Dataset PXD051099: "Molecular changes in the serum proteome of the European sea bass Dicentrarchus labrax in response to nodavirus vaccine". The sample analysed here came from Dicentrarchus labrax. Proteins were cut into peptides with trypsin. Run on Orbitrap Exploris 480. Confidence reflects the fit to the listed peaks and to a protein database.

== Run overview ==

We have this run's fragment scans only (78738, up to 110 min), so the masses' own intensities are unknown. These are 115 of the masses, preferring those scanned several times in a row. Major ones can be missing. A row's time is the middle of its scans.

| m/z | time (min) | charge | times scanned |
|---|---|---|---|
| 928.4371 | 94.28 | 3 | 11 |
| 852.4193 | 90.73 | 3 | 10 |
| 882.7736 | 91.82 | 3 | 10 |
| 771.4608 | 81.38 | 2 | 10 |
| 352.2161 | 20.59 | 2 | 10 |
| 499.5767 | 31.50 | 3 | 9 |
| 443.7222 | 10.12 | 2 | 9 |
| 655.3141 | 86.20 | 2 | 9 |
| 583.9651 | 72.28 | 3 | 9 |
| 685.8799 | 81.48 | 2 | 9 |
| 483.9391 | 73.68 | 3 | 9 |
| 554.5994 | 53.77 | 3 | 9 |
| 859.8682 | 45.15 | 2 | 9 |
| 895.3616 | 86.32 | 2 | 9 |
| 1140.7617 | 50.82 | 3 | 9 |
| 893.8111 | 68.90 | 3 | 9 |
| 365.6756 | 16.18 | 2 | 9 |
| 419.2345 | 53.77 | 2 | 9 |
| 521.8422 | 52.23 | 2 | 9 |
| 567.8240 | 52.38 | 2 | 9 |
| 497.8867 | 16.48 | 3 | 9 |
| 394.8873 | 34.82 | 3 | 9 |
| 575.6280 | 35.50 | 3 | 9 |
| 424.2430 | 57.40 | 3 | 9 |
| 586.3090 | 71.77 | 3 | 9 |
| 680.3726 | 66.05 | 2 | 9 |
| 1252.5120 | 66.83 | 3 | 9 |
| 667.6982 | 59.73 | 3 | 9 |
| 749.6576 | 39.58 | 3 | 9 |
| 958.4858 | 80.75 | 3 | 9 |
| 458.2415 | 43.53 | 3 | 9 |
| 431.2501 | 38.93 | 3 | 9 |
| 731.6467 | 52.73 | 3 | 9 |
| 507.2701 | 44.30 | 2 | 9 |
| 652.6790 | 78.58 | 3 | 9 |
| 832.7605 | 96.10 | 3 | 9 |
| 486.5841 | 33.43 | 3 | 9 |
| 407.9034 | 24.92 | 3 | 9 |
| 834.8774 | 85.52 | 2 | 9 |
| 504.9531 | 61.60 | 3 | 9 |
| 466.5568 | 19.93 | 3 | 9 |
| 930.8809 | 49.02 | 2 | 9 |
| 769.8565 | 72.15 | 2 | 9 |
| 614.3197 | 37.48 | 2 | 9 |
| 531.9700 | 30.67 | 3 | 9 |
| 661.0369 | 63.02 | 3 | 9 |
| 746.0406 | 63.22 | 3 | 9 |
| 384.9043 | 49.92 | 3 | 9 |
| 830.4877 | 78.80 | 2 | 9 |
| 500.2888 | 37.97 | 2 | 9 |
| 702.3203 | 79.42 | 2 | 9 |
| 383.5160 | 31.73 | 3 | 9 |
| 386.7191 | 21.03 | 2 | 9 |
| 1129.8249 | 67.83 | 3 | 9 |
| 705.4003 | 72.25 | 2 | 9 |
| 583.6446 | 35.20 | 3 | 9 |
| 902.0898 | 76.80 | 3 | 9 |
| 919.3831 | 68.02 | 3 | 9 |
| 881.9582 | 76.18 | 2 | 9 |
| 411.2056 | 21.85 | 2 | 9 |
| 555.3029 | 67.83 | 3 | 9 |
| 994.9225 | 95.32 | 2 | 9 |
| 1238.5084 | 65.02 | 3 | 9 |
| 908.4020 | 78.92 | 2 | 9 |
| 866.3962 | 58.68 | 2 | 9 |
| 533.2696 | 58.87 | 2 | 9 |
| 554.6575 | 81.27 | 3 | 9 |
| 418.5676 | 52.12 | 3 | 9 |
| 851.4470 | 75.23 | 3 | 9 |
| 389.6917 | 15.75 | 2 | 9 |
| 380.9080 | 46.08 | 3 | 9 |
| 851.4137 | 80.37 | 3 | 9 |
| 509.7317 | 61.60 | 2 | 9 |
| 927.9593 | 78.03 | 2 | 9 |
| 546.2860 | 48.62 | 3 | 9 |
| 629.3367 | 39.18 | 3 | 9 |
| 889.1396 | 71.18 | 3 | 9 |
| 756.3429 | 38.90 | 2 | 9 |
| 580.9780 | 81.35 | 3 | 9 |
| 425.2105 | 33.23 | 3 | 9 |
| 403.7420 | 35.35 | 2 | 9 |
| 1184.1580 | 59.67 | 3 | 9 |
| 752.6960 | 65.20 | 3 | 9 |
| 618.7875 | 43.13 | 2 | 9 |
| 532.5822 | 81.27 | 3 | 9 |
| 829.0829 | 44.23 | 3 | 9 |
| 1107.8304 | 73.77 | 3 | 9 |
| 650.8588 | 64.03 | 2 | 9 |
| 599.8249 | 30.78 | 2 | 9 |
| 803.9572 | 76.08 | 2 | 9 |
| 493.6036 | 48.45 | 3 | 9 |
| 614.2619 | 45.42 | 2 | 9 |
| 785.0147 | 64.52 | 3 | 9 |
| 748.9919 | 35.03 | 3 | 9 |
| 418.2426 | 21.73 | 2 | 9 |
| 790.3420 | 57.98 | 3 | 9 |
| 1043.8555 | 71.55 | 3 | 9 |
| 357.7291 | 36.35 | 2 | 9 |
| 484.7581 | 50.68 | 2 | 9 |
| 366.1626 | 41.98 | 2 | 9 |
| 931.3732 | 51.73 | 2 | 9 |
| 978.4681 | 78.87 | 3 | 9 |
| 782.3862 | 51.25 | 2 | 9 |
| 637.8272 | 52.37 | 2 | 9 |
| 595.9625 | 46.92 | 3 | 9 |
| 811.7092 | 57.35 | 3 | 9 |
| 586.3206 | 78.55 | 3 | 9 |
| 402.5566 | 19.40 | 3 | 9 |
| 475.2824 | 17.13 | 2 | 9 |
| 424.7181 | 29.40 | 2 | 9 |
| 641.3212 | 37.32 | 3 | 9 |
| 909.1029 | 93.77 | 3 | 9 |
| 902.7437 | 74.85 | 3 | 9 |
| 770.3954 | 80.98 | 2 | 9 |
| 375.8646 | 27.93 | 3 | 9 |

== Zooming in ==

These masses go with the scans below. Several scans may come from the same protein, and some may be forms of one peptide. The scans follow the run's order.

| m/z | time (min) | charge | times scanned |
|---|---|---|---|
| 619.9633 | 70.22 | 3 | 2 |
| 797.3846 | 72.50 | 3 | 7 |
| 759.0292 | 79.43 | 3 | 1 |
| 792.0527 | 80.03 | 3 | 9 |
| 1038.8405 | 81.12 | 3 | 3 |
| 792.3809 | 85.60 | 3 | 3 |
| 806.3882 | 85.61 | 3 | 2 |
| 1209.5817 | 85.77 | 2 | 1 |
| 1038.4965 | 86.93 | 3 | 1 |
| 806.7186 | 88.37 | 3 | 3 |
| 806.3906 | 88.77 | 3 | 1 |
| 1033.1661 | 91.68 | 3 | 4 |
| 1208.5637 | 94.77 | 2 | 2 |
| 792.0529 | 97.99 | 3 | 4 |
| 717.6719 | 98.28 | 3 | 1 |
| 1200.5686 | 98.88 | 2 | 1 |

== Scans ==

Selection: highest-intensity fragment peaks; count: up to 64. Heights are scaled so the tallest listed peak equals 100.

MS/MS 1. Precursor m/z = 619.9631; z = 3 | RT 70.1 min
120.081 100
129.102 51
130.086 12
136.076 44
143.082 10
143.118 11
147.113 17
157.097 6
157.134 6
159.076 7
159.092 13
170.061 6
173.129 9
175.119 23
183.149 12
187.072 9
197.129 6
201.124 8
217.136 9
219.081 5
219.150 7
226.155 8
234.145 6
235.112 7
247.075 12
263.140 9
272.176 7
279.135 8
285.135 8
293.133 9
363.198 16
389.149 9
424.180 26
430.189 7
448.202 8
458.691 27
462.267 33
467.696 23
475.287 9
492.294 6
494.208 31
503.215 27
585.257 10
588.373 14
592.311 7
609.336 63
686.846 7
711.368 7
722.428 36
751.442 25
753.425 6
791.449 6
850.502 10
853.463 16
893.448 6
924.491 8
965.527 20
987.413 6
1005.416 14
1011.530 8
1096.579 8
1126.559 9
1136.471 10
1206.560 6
Fragment annotation: y1 (175.119) | y3 (363.198) | y4 (462.267) | y5 (609.336) | y7 (853.463) | y8 (924.491) | y9 (1011.530) | y10 (1126.559) | b2 (285.135) | b3 (448.202) | b4 (585.257) | b4++ (293.133) | b6++ (424.180) | b7++ (467.696) | b8 (1005.416) | b8++ (503.215) | b9 (1136.471) | y5-NH3 (592.311) | b3-H2O (430.189) | b7-H2O++ (458.691) | b8-H2O (987.413) | b8-H2O++ (494.208) | internal-SA (159.076) | internal-VT-CO (173.129) | internal-VT (201.124) | imm. F (120.081) | imm. Y (136.076)
Best hit: HFYHFDSAMLFVTSR [99%]

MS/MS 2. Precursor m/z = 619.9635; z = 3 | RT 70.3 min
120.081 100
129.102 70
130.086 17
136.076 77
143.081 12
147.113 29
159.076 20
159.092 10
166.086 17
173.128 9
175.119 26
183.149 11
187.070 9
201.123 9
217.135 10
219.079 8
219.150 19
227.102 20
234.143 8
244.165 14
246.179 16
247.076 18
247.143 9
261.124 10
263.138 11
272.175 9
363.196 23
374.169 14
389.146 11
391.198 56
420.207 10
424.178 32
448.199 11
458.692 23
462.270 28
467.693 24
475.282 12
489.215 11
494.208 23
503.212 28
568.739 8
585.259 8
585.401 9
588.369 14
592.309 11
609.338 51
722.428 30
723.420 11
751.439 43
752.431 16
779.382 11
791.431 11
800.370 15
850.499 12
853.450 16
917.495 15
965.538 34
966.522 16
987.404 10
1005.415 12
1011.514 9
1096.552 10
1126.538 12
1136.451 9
Same precursor as scan 1 and at about the same time. The peaks in common include scan 1's b9, y1, y3, y4, y5, y7, y9 and y10.
Fragment annotation: y1 (175.119) | y3 (363.196) | y4 (462.270) | y5 (609.338) | y6 (722.428) | y7 (853.450) | y9 (1011.514) | y10 (1126.538) | b3 (448.199) | b4 (585.259) | b6++ (424.178) | b7++ (467.693) | b8 (1005.415) | b8++ (503.212) | b9 (1136.451) | b9++ (568.739) | y5-NH3 (592.309) | b7-H2O++ (458.692) | b8-H2O (987.404) | b8-H2O++ (494.208) | a3 (420.207) | internal-SA (159.076) | internal-VT-CO (173.128) | internal-VT (201.123) | internal-FV-CO (219.150) | internal-FV (247.143) | imm. F (120.081) | imm. Y (136.076)
Best hit: HFYHFDSAMLFVTSR [99%]

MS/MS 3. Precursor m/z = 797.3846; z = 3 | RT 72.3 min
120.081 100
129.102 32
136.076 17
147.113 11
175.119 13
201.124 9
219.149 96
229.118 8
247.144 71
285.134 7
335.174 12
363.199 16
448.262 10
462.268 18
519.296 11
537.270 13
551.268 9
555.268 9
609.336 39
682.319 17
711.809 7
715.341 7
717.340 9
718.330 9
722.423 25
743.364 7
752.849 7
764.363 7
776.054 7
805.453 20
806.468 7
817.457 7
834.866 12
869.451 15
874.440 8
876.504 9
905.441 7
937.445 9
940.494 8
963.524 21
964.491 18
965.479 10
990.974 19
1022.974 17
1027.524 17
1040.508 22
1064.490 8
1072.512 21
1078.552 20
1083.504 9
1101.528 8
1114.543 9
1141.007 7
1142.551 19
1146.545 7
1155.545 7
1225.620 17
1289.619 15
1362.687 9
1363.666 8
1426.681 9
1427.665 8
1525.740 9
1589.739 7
Against scan 2, the neutral mass is about 532.26 Da heavier. Recurring here: scan 2's y1, y3, y4, y5 and y6. Shifted by that mass, divided by the ion's charge: that scan's b9++ to 834.866 (b14++ here).
Fragment annotation: y1 (175.119) | y3 (363.199) | y4 (462.268) | y5 (609.336) | y6 (722.423) | y7 (869.451) | y8 (940.494) | y9 (1027.524) | y10 (1142.551) | y11 (1289.619) | y12 (1426.681) | y13 (1589.739) | y15++ (937.445) | y17++ (1022.974) | y18++ (1072.512) | y18+++ (715.341) | y19+++ (764.363) | b2 (247.144) | b9 (1101.528) | b9++ (551.268) | b11++ (682.319) | b14++ (834.866) | y7-CH4SO (805.453) | y9-CH4SO (963.524) | y10-CH4SO (1078.552) | y11-CH4SO (1225.620) | y12-CH4SO (1362.687) | y13-CH4SO (1525.740) | y15-CH4SO++ (905.441) | y17-CH4SO++ (990.974) | y18-CH4SO++ (1040.508) | a2 (219.149) | precursor-CH4SO+++ (776.054) | internal-VT (201.124) | internal-HF (285.134) | imm. F (120.081) | imm. Y (136.076)
Best hit: VFVGNHFYHFDSAM(+15.99)LFVTSR [99%]

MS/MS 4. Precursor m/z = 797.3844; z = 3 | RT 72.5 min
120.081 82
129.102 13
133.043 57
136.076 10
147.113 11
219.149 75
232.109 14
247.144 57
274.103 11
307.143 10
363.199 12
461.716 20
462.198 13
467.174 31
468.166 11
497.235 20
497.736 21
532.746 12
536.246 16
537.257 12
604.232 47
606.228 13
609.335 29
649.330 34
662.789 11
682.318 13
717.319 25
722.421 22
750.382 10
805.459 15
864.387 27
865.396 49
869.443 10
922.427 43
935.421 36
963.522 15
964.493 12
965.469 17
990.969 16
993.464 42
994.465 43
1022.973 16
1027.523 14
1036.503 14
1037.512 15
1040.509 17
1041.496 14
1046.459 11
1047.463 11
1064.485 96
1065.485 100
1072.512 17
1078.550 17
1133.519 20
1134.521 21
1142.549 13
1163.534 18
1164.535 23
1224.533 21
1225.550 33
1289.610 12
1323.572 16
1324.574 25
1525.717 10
Same precursor as scan 3 and at about the same time. The peaks in common include scan 3's y5, y6, y7, y9, y10, y11, y17++ and y18++.
Fragment annotation: y3 (363.199) | y5 (609.335) | y6 (722.421) | y7 (869.443) | y9 (1027.523) | y10 (1142.549) | y11 (1289.610) | y16++ (994.465) | y17++ (1022.973) | y18++ (1072.512) | b2 (247.144) | b11++ (682.318) | y7-CH4SO (805.459) | y9-CH4SO (963.522) | y10-CH4SO (1078.550) | y17-CH4SO++ (990.969) | y18-CH4SO++ (1040.509) | b12-NH3++ (717.319) | a2 (219.149) | internal-DSA (274.103) | imm. F (120.081) | imm. Y (136.076)
Best hit: VFVGNHFYHFDSAM(+15.99)LFVTSR [99%]
Further peaks fit a co-eluting peptide: RSEYITDGAAC(+57.02)VEAFLHC(+57.02)C(+57.02)K (3+), giving y1 (147.113) | y2 (307.143) | y3 (467.174) | b4 (536.246) | y4 (604.232) | b5 (649.330) | b6 (750.382) | y6 (864.387) | b8 (922.427) | y7 (935.421) | b9 (993.464) | y9 (1163.534) | b11 (1224.533) | y10 (1323.572)

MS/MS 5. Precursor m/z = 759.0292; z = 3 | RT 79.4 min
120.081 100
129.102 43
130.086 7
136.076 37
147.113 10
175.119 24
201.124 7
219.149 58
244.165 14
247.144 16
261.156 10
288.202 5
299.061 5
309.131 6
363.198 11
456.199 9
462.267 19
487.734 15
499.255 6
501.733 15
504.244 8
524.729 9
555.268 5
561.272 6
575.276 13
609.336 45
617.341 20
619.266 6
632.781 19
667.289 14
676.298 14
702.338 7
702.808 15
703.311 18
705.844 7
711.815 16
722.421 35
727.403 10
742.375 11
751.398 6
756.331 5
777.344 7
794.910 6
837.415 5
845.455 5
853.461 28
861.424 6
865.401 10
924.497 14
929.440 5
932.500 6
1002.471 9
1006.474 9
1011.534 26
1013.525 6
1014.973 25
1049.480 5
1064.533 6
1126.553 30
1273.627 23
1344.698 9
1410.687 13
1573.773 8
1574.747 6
Compared with scan 2, this peptide measures about 417.20 Da heavier. The peaks in common include scan 2's y1, y3, y4, y5, y6, y7, y9 and y10. Shifted by that mass, divided by the ion's charge: that scan's b3 to 865.401 (b7 here), b6++ to 632.781 (b10++ here), b7++ to 676.298 (b11++ here), b8++ to 711.815 (b12++ here), b9++ to 777.344 (b13++ here).
Fragment annotation: y1 (175.119) | y3 (363.198) | y4 (462.267) | y5 (609.336) | y6 (722.421) | y7 (853.461) | y8 (924.497) | y9 (1011.534) | y10 (1126.553) | y11 (1273.627) | y12 (1410.687) | y12++ (705.844) | y15++ (929.440) | y17++ (1014.973) | b2 (247.144) | b5 (555.268) | b6 (702.338) | b7 (865.401) | b8++ (501.733) | b10++ (632.781) | b11++ (676.298) | b12++ (711.815) | b13++ (777.344) | b11-H2O++ (667.289) | b12-H2O++ (702.808) | a2 (219.149) | internal-VT (201.124) | internal-GNH (309.131) | internal-GNHF (456.199) | imm. F (120.081) | imm. Y (136.076) | b12-H2O++ M+1 (703.311)
Best hit: FVGNHFYHFDSAMLFVTSR [99%]

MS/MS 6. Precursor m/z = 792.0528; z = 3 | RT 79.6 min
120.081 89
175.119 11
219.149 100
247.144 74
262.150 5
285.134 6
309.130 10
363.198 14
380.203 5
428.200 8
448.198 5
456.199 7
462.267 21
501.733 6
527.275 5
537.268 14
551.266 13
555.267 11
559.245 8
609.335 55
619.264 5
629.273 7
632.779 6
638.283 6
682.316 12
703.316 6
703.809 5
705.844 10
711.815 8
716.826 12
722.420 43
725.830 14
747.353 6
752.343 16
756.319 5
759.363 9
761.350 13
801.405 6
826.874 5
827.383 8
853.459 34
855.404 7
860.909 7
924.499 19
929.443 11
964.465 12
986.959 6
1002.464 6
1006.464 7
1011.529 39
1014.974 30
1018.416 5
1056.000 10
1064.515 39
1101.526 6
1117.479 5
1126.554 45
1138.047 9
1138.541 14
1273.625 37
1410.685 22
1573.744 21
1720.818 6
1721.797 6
Relative to scan 4, this peptide measures about 15.99 Da lighter. The peaks in common include that scan's b2, b11++, y3, y5 and y6. Moved by the same mass, divided by the ion's charge: scan 4's y7 to 853.459, y9 to 1011.529, y10 to 1126.554, y11 to 1273.625, y17++ to 1014.974.
Fragment annotation: y1 (175.119) | y2 (262.150) | y3 (363.198) | y4 (462.267) | y5 (609.335) | y6 (722.420) | y7 (853.459) | y8 (924.499) | y9 (1011.529) | y10 (1126.554) | y11 (1273.625) | y12 (1410.685) | y12++ (705.844) | y13 (1573.744) | y14 (1720.818) | y14++ (860.909) | y15++ (929.443) | y17++ (1014.974) | y18++ (1064.515) | y19++ (1138.047) | b2 (247.144) | b7 (801.405) | b8 (964.465) | b9 (1101.526) | b9++ (551.266) | b11++ (682.316) | b12++ (725.830) | b13++ (761.350) | b14++ (826.874) | y10-NH3++ (555.267) | y18-NH3++ (1056.000) | b12-H2O++ (716.826) | b13-H2O++ (752.343) | a2 (219.149) | internal-HF (285.134) | internal-GNH (309.130) | internal-HFY (448.198) | internal-GNHF (456.199) | imm. F (120.081) | b14++ M+1 (827.383) | y19++ M+1 (1138.541)
Best hit: VFVGNHFYHFDSAMLFVTSR [99%]

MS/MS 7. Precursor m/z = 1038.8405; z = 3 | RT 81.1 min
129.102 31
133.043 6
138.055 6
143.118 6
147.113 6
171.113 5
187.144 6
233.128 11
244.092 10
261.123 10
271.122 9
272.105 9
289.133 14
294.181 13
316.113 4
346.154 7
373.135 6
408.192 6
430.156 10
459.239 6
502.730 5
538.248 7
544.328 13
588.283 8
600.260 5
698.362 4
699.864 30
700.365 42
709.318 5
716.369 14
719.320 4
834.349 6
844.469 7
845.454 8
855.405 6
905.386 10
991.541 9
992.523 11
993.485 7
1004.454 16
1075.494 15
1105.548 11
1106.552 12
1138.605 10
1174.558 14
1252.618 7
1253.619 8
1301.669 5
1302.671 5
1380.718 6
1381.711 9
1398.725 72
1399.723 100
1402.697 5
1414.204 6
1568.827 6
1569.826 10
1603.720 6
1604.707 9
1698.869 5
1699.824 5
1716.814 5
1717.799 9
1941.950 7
Fragment annotation: y1 (147.113) | y2 (294.181) | y4 (544.328) | y6 (716.369) | y7 (844.469) | y8 (991.541) | y9 (1138.605) | y10 (1301.669) | y11 (1398.725) | y11++ (699.864) | y13 (1568.827) | b2 (289.133) | b3 (346.154) | b4 (459.239) | b5 (588.283) | b6 (719.320) | b7 (834.349) | b8 (905.386) | b9 (1004.454) | b9++ (502.730) | b10 (1075.494) | b10++ (538.248) | b11 (1174.558) | b15 (1603.720) | y1-H2O (129.102) | y6-H2O (698.362) | y11-H2O (1380.718) | b2-H2O (271.122) | b2-NH3 (272.105) | a1 (133.043) | internal-GL-CO (143.118) | internal-GL (171.113) | internal-PY-CO (233.128) | internal-NE (244.092) | internal-PY (261.123) | internal-EEG (316.113) | internal-NEE (373.135) | internal-PYF (408.192) | internal-NEEG (430.156) | y11++ M+1 (700.365) | y10 M+1 (1302.671) | y11-H2O M+1 (1381.711) | y11 M+1 (1399.723) | y13 M+1 (1569.826)
Best hit: C(+57.02)KGLEMDAVAVNEEGIPYFFKGDHLFK [99%]

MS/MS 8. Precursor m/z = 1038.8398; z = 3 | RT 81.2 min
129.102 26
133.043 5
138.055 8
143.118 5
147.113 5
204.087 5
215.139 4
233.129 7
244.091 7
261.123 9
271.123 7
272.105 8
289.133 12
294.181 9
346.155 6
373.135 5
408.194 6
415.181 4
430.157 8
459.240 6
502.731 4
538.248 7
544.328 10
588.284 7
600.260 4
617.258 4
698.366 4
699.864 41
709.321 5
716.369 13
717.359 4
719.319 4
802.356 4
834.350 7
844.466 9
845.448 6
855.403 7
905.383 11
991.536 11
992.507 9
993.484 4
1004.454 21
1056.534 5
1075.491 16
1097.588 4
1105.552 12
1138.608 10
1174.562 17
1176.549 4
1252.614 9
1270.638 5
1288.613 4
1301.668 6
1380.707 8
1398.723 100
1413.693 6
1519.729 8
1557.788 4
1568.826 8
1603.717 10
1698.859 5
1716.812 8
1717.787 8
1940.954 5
The same precursor as scan 7 and at about the same time. The peaks in common include that scan's y6, y7, y8, y9, y10, y11, y11++ and y13.
Fragment annotation: y1 (147.113) | y2 (294.181) | y4 (544.328) | y6 (716.369) | y7 (844.466) | y8 (991.536) | y9 (1138.608) | y10 (1301.668) | y11 (1398.723) | y11++ (699.864) | y13 (1568.826) | y16 (1940.954) | y25++ (1413.693) | b2 (289.133) | b3 (346.155) | b4 (459.240) | b5 (588.284) | b6 (719.319) | b7 (834.350) | b8 (905.383) | b9 (1004.454) | b9++ (502.731) | b10 (1075.491) | b10++ (538.248) | b11 (1174.562) | b12 (1288.613) | b13++ (709.321) | b15 (1603.717) | b15++ (802.356) | b16 (1716.812) | y1-H2O (129.102) | y6-H2O (698.366) | y11-H2O (1380.707) | b2-H2O (271.123) | b2-NH3 (272.105) | a1 (133.043) | internal-PY-CO (233.129) | internal-NE (244.091) | internal-PY (261.123) | internal-NEE (373.135) | internal-PYF (408.194) | internal-NEEG (430.157)
Best hit: C(+57.02)KGLEMDAVAVNEEGIPYFFKGDHLFK [99%]

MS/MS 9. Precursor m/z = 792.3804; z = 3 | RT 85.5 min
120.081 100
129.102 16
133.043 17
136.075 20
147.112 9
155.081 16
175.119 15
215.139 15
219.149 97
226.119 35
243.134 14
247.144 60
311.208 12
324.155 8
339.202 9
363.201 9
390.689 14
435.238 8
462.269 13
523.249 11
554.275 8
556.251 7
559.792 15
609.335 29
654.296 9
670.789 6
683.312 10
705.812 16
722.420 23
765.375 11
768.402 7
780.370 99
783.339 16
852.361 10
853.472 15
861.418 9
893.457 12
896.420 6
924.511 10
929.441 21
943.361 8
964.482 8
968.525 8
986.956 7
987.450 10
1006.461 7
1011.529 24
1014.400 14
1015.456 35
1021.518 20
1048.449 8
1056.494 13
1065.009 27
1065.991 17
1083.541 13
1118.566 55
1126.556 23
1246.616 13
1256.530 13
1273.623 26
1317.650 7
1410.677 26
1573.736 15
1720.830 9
Against scan 6, this peptide measures about 0.98 Da heavier. Shared peaks include that scan's y8, y9, y10, y11, y12, y13, y14 and y15++. Shifted by that mass, divided by the ion's charge: that scan's y17++ to 1015.456, y18++ to 1065.009.
Fragment annotation: y1 (175.119) | y3 (363.201) | y4 (462.269) | y5 (609.335) | y6 (722.420) | y7 (853.472) | y8 (924.511) | y9 (1011.529) | y10 (1126.556) | y11 (1273.623) | y12 (1410.677) | y13 (1573.736) | y14 (1720.830) | y15++ (929.441) | y16++ (986.956) | y17++ (1015.456) | y18++ (1065.009) | b2 (247.144) | y17-H2O++ (1006.461) | y18-NH3++ (1056.494) | a2 (219.149) | imm. F (120.081) | imm. Y (136.075) | y16++ M+1 (987.450)
Best hit: VFVGN(+0.98)HFYHFDSAMLFVTSR [98%]

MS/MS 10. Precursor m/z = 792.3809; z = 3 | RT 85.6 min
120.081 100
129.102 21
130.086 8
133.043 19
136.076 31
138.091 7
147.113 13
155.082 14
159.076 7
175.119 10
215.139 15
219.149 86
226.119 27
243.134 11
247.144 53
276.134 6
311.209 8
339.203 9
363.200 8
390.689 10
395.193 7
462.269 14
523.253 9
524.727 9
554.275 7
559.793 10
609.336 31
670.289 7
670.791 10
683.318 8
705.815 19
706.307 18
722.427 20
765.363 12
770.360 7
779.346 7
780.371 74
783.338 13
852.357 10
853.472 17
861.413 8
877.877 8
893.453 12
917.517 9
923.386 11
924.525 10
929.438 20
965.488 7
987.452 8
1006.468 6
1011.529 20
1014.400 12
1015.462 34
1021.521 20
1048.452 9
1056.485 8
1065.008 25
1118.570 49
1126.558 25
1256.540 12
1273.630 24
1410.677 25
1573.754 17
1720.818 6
The same precursor as scan 9 and at about the same time. Recurring here: that scan's y10, y11, y12, y13, y14, y15++, y17++ and y18++.
Fragment annotation: y1 (175.119) | y3 (363.200) | y4 (462.269) | y5 (609.336) | y6 (722.427) | y7 (853.472) | y9 (1011.529) | y10 (1126.558) | y11 (1273.630) | y12 (1410.677) | y13 (1573.754) | y14 (1720.818) | y15++ (929.438) | y17++ (1015.462) | y18++ (1065.008) | b2 (247.144) | y17-H2O++ (1006.468) | y18-NH3++ (1056.485) | a2 (219.149) | internal-SA (159.076) | imm. F (120.081) | imm. Y (136.076)
Best hit: VFVGN(+0.98)HFYHFDSAMLFVTSR [95%]

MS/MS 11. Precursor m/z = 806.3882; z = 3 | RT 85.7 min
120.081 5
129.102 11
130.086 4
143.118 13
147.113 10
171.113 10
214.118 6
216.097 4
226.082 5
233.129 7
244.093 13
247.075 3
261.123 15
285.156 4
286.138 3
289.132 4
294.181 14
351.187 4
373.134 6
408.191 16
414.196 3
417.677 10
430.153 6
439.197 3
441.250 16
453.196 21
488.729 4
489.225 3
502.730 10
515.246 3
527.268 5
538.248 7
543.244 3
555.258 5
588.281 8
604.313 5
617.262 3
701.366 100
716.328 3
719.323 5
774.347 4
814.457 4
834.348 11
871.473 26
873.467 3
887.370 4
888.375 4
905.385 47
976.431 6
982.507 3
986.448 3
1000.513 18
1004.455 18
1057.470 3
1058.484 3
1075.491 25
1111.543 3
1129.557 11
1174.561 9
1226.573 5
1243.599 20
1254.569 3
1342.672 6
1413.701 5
Relative to scan 8, the neutral mass is about 697.35 Da lighter. Recurring here: that scan's b8, b9, b9++, b10, b10++, b11, y1 and y2. Shifted by that mass, divided by the ion's charge: that scan's y9 to 441.250 (y3 here), y10 to 604.313 (y4 here), y11 to 701.366 (y5 here), y11++ to 351.187 (y5++ here), y13 to 871.473 (y7 here).
Fragment annotation: y1 (147.113) | y2 (294.181) | y3 (441.250) | y4 (604.313) | y5 (701.366) | y5++ (351.187) | y6 (814.457) | y7 (871.473) | y8 (1000.513) | y9 (1129.557) | y10 (1243.599) | y11 (1342.672) | y12 (1413.701) | b2 (289.132) | b5 (588.281) | b6 (719.323) | b7 (834.348) | b7++ (417.677) | b8 (905.385) | b8++ (453.196) | b9 (1004.455) | b9++ (502.730) | b10 (1075.491) | b10++ (538.248) | b11 (1174.561) | y1-H2O (129.102) | y1-NH3 (130.086) | y8-H2O (982.507) | y9-H2O (1111.543) | y10-NH3 (1226.573) | b8-H2O (887.370) | b9-H2O (986.448) | internal-GL-CO (143.118) | internal-GL (171.113) | internal-VN (214.118) | internal-NE-CO (216.097) | internal-NE-H2O (226.082) | internal-PY-CO (233.129) | internal-NE (244.093) | internal-MD (247.075) | internal-PY (261.123) | internal-AVN (285.156) | internal-DAV (286.138) | internal-NEE (373.134) | internal-PYF (408.191) | internal-AVNE (414.196) | internal-PYFF (555.258) | imm. F (120.081) | b8-H2O M+1 (888.375)
Best hit: C(+57.02)KGLEMDAVAVNEEGIPYFFK [99%]

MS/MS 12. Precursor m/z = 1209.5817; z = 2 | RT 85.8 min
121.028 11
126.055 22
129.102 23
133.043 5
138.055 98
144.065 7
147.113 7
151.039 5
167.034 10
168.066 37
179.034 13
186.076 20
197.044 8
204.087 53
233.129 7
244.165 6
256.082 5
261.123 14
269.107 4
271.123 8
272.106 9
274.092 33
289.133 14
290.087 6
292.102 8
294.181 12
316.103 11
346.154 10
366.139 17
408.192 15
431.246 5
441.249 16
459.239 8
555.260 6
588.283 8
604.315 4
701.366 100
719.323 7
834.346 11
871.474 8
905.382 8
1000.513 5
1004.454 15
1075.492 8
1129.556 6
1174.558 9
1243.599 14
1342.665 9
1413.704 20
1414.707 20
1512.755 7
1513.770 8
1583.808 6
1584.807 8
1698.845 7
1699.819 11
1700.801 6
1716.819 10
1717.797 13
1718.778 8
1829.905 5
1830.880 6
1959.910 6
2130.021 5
Fragment annotation: y1 (147.113) | y2 (294.181) | y3 (441.249) | y4 (604.315) | y5 (701.366) | y7 (871.474) | y8 (1000.513) | y9 (1129.556) | y10 (1243.599) | y11 (1342.665) | y12 (1413.704) | y14 (1583.808) | y15 (1698.845) | b2 (289.133) | b3 (346.154) | b4 (459.239) | b5 (588.283) | b6 (719.323) | b7 (834.346) | b8 (905.382) | b9 (1004.454) | b10 (1075.492) | b11 (1174.558) | y1-H2O (129.102) | b2-H2O (271.123) | b2-NH3 (272.106) | a1 (133.043) | a4 (431.246) | internal-PY-CO (233.129) | internal-PY (261.123) | internal-PYF (408.192) | internal-PYFF (555.260) | y12 M+1 (1414.707) | y14 M+1 (1584.807)
Best hit: C(+57.02)KGLEMDAVAVNEEGIPYFFK picked at isotope +1 [99%]

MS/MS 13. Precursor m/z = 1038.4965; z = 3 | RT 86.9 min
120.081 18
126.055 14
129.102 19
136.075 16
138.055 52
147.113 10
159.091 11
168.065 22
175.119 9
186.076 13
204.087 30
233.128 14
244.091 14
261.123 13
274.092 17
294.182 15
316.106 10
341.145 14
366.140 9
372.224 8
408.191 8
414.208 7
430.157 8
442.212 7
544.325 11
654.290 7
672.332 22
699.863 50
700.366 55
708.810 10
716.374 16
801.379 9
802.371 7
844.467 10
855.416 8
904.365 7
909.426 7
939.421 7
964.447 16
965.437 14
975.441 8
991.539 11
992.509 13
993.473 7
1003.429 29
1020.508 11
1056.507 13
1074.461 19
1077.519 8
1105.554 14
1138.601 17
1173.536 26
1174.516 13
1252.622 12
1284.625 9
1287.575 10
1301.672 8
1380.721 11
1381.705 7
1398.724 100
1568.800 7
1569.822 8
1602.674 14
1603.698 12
Relative to scan 8, this peptide measures about 1.03 Da lighter. The peaks in common include scan 8's y4, y6, y7, y8, y9, y10, y11 and y11++. Shifted by that mass: scan 8's b8 to 904.365, b9 to 1003.429, b10 to 1074.461, b11 to 1173.536, b12 to 1287.575.
Fragment annotation: y1 (147.113) | y2 (294.182) | y4 (544.325) | y6 (716.374) | y7 (844.467) | y8 (991.539) | y9 (1138.601) | y10 (1301.672) | y11 (1398.724) | y11++ (699.863) | y17++ (1020.508) | y19++ (1105.554) | b4 (442.212) | b8 (904.365) | b9 (1003.429) | b10 (1074.461) | b11 (1173.536) | b12 (1287.575) | b13++ (708.810) | b15 (1602.674) | y1-H2O (129.102) | y10-NH3 (1284.625) | y11-H2O (1380.721) | y11-NH3 (1381.705) | b6-CH4SO (654.290) | b9-CH4SO (939.421) | internal-PY-CO (233.128) | internal-NE (244.091) | internal-PY (261.123) | internal-PYF (408.191) | internal-NEEG (430.157) | imm. F (120.081) | imm. Y (136.075) | y11++ M+1 (700.366)
Best hit: C(+39.99)KGLEM(+15.99)DAVAVNEEGIPYFFKGDHLFK [70%]

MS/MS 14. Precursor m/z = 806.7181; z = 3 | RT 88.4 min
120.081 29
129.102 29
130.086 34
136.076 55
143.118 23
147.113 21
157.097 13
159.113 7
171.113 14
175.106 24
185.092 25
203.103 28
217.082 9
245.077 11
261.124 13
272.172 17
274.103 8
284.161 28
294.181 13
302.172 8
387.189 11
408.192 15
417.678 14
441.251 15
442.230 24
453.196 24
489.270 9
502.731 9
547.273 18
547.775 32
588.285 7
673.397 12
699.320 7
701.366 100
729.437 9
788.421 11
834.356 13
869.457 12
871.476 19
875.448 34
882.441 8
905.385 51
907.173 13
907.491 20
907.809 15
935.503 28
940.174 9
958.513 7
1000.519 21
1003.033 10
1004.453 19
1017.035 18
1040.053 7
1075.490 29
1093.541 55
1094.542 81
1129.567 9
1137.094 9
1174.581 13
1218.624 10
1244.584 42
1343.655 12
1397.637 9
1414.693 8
Against scan 11, this peptide measures about 0.99 Da heavier. The peaks in common include scan 11's b10, y1, y2, y3, y5, y7, y8 and y9. Moved by the same mass: that scan's y10 to 1244.584, y11 to 1343.655, y12 to 1414.693.
Fragment annotation: y1 (147.113) | y2 (294.181) | y3 (441.251) | y5 (701.366) | y7 (871.476) | y8 (1000.519) | y9 (1129.567) | y10 (1244.584) | y11 (1343.655) | y12 (1414.693) | b5 (588.285) | b7 (834.356) | b7++ (417.678) | b8 (905.385) | b8++ (453.196) | b9 (1004.453) | b9++ (502.731) | b10 (1075.490) | y1-H2O (129.102) | y1-NH3 (130.086) | internal-GL-CO (143.118) | internal-GL (171.113) | internal-N(+0.98)E-CO (217.082) | internal-N(+0.98)E (245.077) | internal-PY (261.124) | internal-PYF (408.192) | imm. F (120.081) | imm. Y (136.076)
Best hit: C(+57.02)KGLEMDAVAVN(+0.98)EEGIPYFFK [99%]

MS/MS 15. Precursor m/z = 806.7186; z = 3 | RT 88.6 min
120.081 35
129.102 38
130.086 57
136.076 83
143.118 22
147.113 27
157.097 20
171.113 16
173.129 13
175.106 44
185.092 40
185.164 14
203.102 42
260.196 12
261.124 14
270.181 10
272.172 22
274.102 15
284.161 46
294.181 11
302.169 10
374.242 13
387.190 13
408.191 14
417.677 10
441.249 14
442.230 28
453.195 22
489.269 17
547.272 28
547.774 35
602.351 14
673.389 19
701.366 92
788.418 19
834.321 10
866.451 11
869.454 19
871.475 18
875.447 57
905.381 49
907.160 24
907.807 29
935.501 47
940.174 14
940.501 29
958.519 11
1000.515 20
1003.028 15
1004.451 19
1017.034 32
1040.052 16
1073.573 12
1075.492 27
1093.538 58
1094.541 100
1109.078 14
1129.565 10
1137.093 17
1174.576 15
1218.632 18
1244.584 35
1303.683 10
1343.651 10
The same precursor as scan 14 and at about the same time. Shared peaks include scan 14's y2, y3, y5, y7, y8, y9, y10 and y11.
Fragment annotation: y1 (147.113) | y2 (294.181) | y3 (441.249) | y5 (701.366) | y7 (871.475) | y8 (1000.515) | y9 (1129.565) | y10 (1244.584) | y11 (1343.651) | b7++ (417.677) | b8 (905.381) | b8++ (453.195) | b9 (1004.451) | b10 (1075.492) | y1-H2O (129.102) | y1-NH3 (130.086) | internal-VAV (270.181) | internal-PYF (408.191) | imm. F (120.081) | imm. Y (136.076)
Best hit: C(+57.02)KGLEMDAVAVN(+0.98)EEGIPYFFK [98%]

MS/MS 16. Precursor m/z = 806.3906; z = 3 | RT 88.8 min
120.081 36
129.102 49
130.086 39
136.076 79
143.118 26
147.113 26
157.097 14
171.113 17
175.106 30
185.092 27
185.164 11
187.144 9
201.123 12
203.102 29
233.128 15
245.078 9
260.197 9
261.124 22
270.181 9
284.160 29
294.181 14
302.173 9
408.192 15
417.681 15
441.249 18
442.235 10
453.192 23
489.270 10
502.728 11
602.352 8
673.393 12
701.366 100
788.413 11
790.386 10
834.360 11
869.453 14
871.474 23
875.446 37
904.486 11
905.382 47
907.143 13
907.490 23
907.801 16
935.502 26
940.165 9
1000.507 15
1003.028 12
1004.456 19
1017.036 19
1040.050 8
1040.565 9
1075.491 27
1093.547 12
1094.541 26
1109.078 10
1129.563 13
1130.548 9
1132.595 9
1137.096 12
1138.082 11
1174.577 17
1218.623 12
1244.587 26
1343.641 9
Same precursor as scan 11, but 3 min later. Recurring here: that scan's b11, y1, y2, y3, y5, y7, y8 and y9.
Fragment annotation: y1 (147.113) | y2 (294.181) | y3 (441.249) | y5 (701.366) | y7 (871.474) | y8 (1000.507) | y9 (1129.563) | b7 (834.360) | b7++ (417.681) | b8 (905.382) | b8++ (453.192) | b9 (1004.456) | b9++ (502.728) | b10 (1075.491) | b11 (1174.577) | y1-H2O (129.102) | y1-NH3 (130.086) | internal-GL-CO (143.118) | internal-GL (171.113) | internal-PY-CO (233.128) | internal-PY (261.124) | internal-VAV (270.181) | internal-PYF (408.192) | imm. F (120.081) | imm. Y (136.076)
Best hit: C(+57.02)KGLEMDAVAVNEEGIPYFFK [99%]

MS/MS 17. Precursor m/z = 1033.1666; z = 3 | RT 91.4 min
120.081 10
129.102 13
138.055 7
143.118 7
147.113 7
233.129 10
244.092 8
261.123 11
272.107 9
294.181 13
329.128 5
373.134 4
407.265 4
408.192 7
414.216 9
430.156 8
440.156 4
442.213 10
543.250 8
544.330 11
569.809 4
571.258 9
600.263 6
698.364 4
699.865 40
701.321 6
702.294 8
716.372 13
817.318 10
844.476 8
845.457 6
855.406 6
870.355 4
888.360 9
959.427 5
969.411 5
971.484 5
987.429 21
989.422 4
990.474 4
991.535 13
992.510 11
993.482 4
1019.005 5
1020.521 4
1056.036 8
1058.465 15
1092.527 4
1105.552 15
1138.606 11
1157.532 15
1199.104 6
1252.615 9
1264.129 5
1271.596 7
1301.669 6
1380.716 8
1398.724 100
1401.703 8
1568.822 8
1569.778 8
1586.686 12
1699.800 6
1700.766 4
Against scan 8, the neutral mass is about 17.02 Da lighter. The peaks in common include scan 8's y6, y7, y8, y9, y10, y11, y11++ and y13. Shifted by that mass: scan 8's b2 to 272.107, b3 to 329.128, b4 to 442.213, b5 to 571.258, b6 to 702.294.
Fragment annotation: y1 (147.113) | y2 (294.181) | y3 (407.265) | y4 (544.330) | y6 (716.372) | y7 (844.476) | y8 (991.535) | y9 (1138.606) | y9++ (569.809) | y10 (1301.669) | y11 (1398.724) | y11++ (699.865) | y13 (1568.822) | y17++ (1020.521) | y18++ (1056.036) | y22++ (1264.129) | b2 (272.107) | b3 (329.128) | b4 (442.213) | b5 (571.258) | b6 (702.294) | b7 (817.318) | b8 (888.360) | b9 (987.429) | b10 (1058.465) | b11 (1157.532) | b15 (1586.686) | y1-H2O (129.102) | y6-H2O (698.364) | y11-H2O (1380.716) | b8-H2O (870.355) | b9-H2O (969.411) | a4 (414.216) | internal-PY-CO (233.129) | internal-NE (244.092) | internal-PY (261.123) | internal-NEE (373.134) | internal-PYF (408.192) | internal-NEEG (430.156) | imm. F (120.081)
Best hit: C(+39.99)KGLEMDAVAVNEEGIPYFFKGDHLFK [75%]

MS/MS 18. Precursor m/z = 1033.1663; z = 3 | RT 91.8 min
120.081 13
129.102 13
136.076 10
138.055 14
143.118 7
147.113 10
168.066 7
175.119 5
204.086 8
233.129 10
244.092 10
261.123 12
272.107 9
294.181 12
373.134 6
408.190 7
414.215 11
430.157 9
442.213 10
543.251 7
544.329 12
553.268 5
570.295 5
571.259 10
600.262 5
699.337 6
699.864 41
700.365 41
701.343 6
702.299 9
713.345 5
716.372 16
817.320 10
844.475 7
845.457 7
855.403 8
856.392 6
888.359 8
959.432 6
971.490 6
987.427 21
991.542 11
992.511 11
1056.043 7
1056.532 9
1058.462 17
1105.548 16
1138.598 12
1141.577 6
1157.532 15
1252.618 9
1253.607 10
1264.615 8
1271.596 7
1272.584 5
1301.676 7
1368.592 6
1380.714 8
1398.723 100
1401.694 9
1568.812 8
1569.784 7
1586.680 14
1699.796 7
Compared with scan 8, the neutral mass is about 17.02 Da lighter. Recurring here: scan 8's y6, y7, y8, y9, y10, y11, y11++ and y13. Shifted by that mass: scan 8's b2 to 272.107, b4 to 442.213, b5 to 571.259, b6 to 702.299, b7 to 817.320.
Fragment annotation: y1 (147.113) | y2 (294.181) | y4 (544.329) | y6 (716.372) | y7 (844.475) | y8 (991.542) | y9 (1138.598) | y10 (1301.676) | y11 (1398.723) | y11++ (699.864) | y13 (1568.812) | y18++ (1056.043) | y19++ (1105.548) | b2 (272.107) | b4 (442.213) | b5 (571.259) | b6 (702.299) | b7 (817.320) | b8 (888.359) | b9 (987.427) | b10 (1058.462) | b11 (1157.532) | b12 (1271.596) | b15 (1586.680) | b16 (1699.796) | y1-H2O (129.102) | y6-NH3 (699.337) | y11-H2O (1380.714) | a4 (414.215) | a9 (959.432) | internal-PY-CO (233.129) | internal-NE (244.092) | internal-PY (261.123) | internal-NEE (373.134) | internal-PYF (408.190) | internal-NEEG (430.157) | imm. F (120.081) | imm. Y (136.076) | y11++ M+1 (700.365)
Best hit: C(+39.99)KGLEMDAVAVNEEGIPYFFKGDHLFK [70%]

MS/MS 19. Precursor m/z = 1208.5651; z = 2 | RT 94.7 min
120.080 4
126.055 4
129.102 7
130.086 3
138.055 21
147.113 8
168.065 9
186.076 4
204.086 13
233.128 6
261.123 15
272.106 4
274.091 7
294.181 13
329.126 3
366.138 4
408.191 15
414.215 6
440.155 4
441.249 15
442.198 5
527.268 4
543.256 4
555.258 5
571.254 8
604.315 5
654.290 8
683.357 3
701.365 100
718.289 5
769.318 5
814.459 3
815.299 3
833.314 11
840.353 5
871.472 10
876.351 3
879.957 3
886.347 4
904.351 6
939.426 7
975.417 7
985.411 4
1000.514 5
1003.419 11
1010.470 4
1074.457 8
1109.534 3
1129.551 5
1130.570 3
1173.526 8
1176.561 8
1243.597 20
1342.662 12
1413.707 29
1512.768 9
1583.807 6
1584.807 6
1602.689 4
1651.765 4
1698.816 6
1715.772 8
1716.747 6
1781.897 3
Against scan 11, the neutral mass is about 1.03 Da lighter. Recurring here: that scan's y4, y5, y7, y8, y9, y10, y11 and y12. Shifted by that mass: that scan's b6 to 718.289, b7 to 833.314, b8 to 904.351, b9 to 1003.419, b10 to 1074.457.
Fragment annotation: y1 (147.113) | y2 (294.181) | y3 (441.249) | y4 (604.315) | y5 (701.365) | y7 (871.472) | y8 (1000.514) | y9 (1129.551) | y10 (1243.597) | y11 (1342.662) | y12 (1413.707) | y13 (1512.768) | y14 (1583.807) | b2 (272.106) | b3 (329.126) | b5 (571.254) | b6 (718.289) | b7 (833.314) | b8 (904.351) | b9 (1003.419) | b10 (1074.457) | b11 (1173.526) | b15 (1602.689) | b16 (1715.772) | y1-H2O (129.102) | y1-NH3 (130.086) | b6-CH4SO (654.290) | b7-CH4SO (769.318) | b7-H2O (815.299) | b8-CH4SO (840.353) | b8-H2O (886.347) | b9-CH4SO (939.426) | b9-H2O (985.411) | b11-CH4SO (1109.534) | b16-CH4SO (1651.765) | a5 (543.256) | precursor-CH4SO++ (1176.561) | internal-PY-CO (233.128) | internal-PY (261.123) | internal-PYF (408.191) | internal-PYFF (555.258) | imm. F (120.080) | y14 M+1 (1584.807)
Best hit: C(+39.99)KGLEM(+15.99)DAVAVNEEGIPYFFK [75%]

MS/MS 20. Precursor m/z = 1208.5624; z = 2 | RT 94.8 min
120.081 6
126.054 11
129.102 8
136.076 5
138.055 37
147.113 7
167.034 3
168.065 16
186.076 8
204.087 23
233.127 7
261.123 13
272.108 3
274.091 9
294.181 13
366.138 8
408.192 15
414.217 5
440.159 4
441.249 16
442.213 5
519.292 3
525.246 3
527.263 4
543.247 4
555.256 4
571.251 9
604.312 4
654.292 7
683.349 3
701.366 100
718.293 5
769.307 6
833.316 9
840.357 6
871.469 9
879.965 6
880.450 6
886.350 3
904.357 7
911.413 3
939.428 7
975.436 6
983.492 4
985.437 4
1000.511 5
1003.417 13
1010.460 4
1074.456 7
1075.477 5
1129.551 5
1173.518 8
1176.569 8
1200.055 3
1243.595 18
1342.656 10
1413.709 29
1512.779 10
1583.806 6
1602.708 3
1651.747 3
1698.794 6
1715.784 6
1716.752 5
Relative to scan 11, this peptide measures about 1.03 Da lighter. The peaks in common include that scan's y4, y5, y7, y8, y9, y10, y11 and y12. Shifted by that mass: scan 11's b6 to 718.293, b7 to 833.316, b8 to 904.357, b9 to 1003.417, b10 to 1074.456.
Fragment annotation: y1 (147.113) | y2 (294.181) | y3 (441.249) | y4 (604.312) | y5 (701.366) | y7 (871.469) | y8 (1000.511) | y9 (1129.551) | y10 (1243.595) | y11 (1342.656) | y12 (1413.709) | y13 (1512.779) | y14 (1583.806) | b2 (272.108) | b4 (442.213) | b5 (571.251) | b6 (718.293) | b7 (833.316) | b8 (904.357) | b9 (1003.417) | b10 (1074.456) | b11 (1173.518) | b15 (1602.708) | b16 (1715.784) | y1-H2O (129.102) | y8-NH3 (983.492) | b6-CH4SO (654.292) | b8-CH4SO (840.357) | b8-H2O (886.350) | b9-CH4SO (939.428) | b10-CH4SO (1010.460) | a4 (414.217) | precursor-CH4SO++ (1176.569) | precursor-NH3++ (1200.055) | internal-PY-CO (233.127) | internal-PY (261.123) | internal-PYF (408.192) | internal-PYFF (555.256) | imm. F (120.081) | imm. Y (136.076)
Best hit: C(+39.99)KGLEM(+15.99)DAVAVNEEGIPYFFK [70%]

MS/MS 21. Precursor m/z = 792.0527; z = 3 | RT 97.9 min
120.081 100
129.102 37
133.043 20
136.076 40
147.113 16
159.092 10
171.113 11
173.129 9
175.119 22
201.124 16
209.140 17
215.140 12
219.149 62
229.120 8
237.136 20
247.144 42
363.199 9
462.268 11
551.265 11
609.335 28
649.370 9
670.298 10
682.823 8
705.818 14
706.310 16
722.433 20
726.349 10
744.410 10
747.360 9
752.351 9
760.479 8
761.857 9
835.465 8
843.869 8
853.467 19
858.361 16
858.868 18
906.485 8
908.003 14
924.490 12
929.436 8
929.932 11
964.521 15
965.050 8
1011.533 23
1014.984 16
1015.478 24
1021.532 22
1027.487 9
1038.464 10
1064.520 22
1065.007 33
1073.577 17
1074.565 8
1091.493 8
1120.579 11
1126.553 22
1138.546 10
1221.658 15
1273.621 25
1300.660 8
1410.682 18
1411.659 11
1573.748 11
The same precursor as scan 6, but 18 min later. Shared peaks include scan 6's y9, y10, y11, y12, y13, y15++, y17++ and y18++.
Fragment annotation: y1 (175.119) | y3 (363.199) | y4 (462.268) | y5 (609.335) | y6 (722.433) | y7 (853.467) | y8 (924.490) | y9 (1011.533) | y10 (1126.553) | y11 (1273.621) | y12 (1410.682) | y13 (1573.748) | y15++ (929.436) | y17++ (1014.984) | y18++ (1064.520) | b2 (247.144) | b9++ (551.265) | y7-H2O (835.465) | y8-H2O (906.485) | b13-H2O++ (752.351) | b19-H2O++ (1091.493) | a2 (219.149) | internal-VT-CO (173.129) | internal-VT (201.124) | imm. F (120.081) | imm. Y (136.076) | y15++ M+1 (929.932) | y17++ M+1 (1015.478)
Best hit: VFVGNHFYHFDSAMLFVTSR [99%]

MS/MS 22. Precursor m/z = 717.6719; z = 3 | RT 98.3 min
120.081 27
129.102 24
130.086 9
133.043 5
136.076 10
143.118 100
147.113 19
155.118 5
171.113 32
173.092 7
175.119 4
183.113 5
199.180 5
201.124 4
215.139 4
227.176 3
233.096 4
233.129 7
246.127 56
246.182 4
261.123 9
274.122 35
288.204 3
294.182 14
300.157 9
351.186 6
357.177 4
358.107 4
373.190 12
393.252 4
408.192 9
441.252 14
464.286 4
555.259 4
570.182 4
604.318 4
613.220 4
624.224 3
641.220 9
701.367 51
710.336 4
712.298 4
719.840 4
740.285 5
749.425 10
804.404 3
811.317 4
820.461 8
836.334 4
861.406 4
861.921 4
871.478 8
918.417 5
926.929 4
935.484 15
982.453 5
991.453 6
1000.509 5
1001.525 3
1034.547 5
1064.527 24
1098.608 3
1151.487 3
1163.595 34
Against scan 11, this peptide measures about 266.15 Da lighter. Recurring here: scan 11's y1, y2, y3, y4, y5, y5++, y7 and y8.
Fragment annotation: y1 (147.113) | y2 (294.182) | y3 (441.252) | y4 (604.318) | y5 (701.367) | y5++ (351.186) | y7 (871.478) | y8 (1000.509) | b2 (171.113) | b3 (300.157) | b11 (1151.487) | y1-H2O (129.102) | y1-NH3 (130.086) | b10-H2O (982.453) | a2 (143.118) | internal-PY-CO (233.129) | internal-PY (261.123) | internal-DAVA (357.177) | internal-PYF (408.192) | internal-PYFF (555.259) | imm. F (120.081) | imm. Y (136.076)
Best hit: GLEMDAVAVNEEGIPYFFK with a sodium ion in place of a proton (+21.982 Da) (unlocalised) [90%]

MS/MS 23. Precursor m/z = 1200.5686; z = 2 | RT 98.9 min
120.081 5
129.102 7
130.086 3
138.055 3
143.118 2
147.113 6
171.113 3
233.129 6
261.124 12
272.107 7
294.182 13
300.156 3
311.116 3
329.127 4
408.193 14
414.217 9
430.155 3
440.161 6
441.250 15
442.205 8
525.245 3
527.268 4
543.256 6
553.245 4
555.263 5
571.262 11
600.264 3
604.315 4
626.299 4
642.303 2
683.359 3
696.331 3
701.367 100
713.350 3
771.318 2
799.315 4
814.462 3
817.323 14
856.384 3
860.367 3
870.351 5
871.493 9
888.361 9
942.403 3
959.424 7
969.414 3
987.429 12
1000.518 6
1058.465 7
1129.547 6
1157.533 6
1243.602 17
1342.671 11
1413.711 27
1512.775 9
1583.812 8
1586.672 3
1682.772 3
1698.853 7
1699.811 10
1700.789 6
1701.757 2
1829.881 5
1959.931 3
Relative to scan 11, the neutral mass is about 17.02 Da lighter. Shared peaks include that scan's y2, y3, y4, y5, y8, y10, y11 and y12. Moved by the same mass: scan 11's b2 to 272.107, b7 to 817.323, b8 to 888.361, b9 to 987.429, b10 to 1058.465.
Fragment annotation: y1 (147.113) | y2 (294.182) | y3 (441.250) | y4 (604.315) | y5 (701.367) | y8 (1000.518) | y10 (1243.602) | y11 (1342.671) | y12 (1413.711) | y13 (1512.775) | y14 (1583.812) | y15 (1698.853) | y16 (1829.881) | b2 (272.107) | b3 (329.127) | b7 (817.323) | b8 (888.361) | b9 (987.429) | b10 (1058.465) | b11 (1157.533) | b15 (1586.672) | y1-H2O (129.102) | y1-NH3 (130.086) | b3-H2O (311.116) | b5-H2O (553.245) | b7-H2O (799.315) | b8-H2O (870.351) | b9-H2O (969.414) | a8 (860.367) | a11 (1129.547) | internal-GL-CO (143.118) | internal-GL (171.113) | internal-PY-CO (233.129) | internal-PY (261.124) | internal-GLE (300.156) | internal-PYF (408.193) | internal-NEEG (430.155) | internal-PYFF (555.263) | imm. F (120.081)
Best hit: C(+39.99)KGLEMDAVAVNEEGIPYFFK [75%]

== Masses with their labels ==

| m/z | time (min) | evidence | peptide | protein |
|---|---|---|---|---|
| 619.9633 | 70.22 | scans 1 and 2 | HFYHFDSAMLFVTSR | a variant or close relative of Hemopexin (D5A7I0) |
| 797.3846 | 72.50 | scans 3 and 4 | VFVGNHFYHFDSAM(+15.99)LFVTSR | a variant or close relative of Hemopexin (D5A7I0) |
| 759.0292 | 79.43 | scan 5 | FVGNHFYHFDSAMLFVTSR | a variant or close relative of Hemopexin (D5A7I0) |
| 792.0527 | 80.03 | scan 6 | VFVGNHFYHFDSAMLFVTSR | a variant or close relative of Hemopexin (D5A7I0) |
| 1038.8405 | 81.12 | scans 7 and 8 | C(+57.02)KGLEMDAVAVNEEGIPYFFKGDHLFK | Hemopexin (D5A7I0) |
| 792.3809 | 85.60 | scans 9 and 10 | VFVGN(+0.98)HFYHFDSAMLFVTSR | a variant or close relative of Hemopexin (D5A7I0) |
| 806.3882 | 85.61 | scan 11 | C(+57.02)KGLEMDAVAVNEEGIPYFFK | Hemopexin (D5A7I0) |
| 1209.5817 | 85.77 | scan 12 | C(+57.02)KGLEMDAVAVNEEGIPYFFK picked at isotope +1 | Hemopexin (D5A7I0) |
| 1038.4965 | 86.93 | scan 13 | C(+39.99)KGLEM(+15.99)DAVAVNEEGIPYFFKGDHLFK (uncertain) | Hemopexin (D5A7I0), if the peptide is right |
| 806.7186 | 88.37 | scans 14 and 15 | C(+57.02)KGLEMDAVAVN(+0.98)EEGIPYFFK | Hemopexin (D5A7I0) |
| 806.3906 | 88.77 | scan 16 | C(+57.02)KGLEMDAVAVNEEGIPYFFK | Hemopexin (D5A7I0) |
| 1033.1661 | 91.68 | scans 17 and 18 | C(+39.99)KGLEMDAVAVNEEGIPYFFKGDHLFK (uncertain) | Hemopexin (D5A7I0), if the peptide is right |
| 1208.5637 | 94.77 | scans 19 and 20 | C(+39.99)KGLEM(+15.99)DAVAVNEEGIPYFFK (uncertain) | Hemopexin (D5A7I0), if the peptide is right |
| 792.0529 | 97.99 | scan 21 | VFVGNHFYHFDSAMLFVTSR | a variant or close relative of Hemopexin (D5A7I0) |
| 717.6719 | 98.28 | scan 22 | GLEMDAVAVNEEGIPYFFK + a sodium ion in place of a proton (+21.982 Da) (site open) | Hemopexin (D5A7I0) |
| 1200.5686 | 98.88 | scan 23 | C(+39.99)KGLEMDAVAVNEEGIPYFFK (uncertain) | Hemopexin (D5A7I0), if the peptide is right |

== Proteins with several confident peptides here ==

- Scans 1, 2, 3, 4, 5, 6, 7, 8, 9, 10, 11, 12, 14, 15, 16, 21 and 22: 6 peptides of Hemopexin (D5A7I0) or of its close relatives. Scans 13, 17, 18, 19, 20 and 23 may belong here too.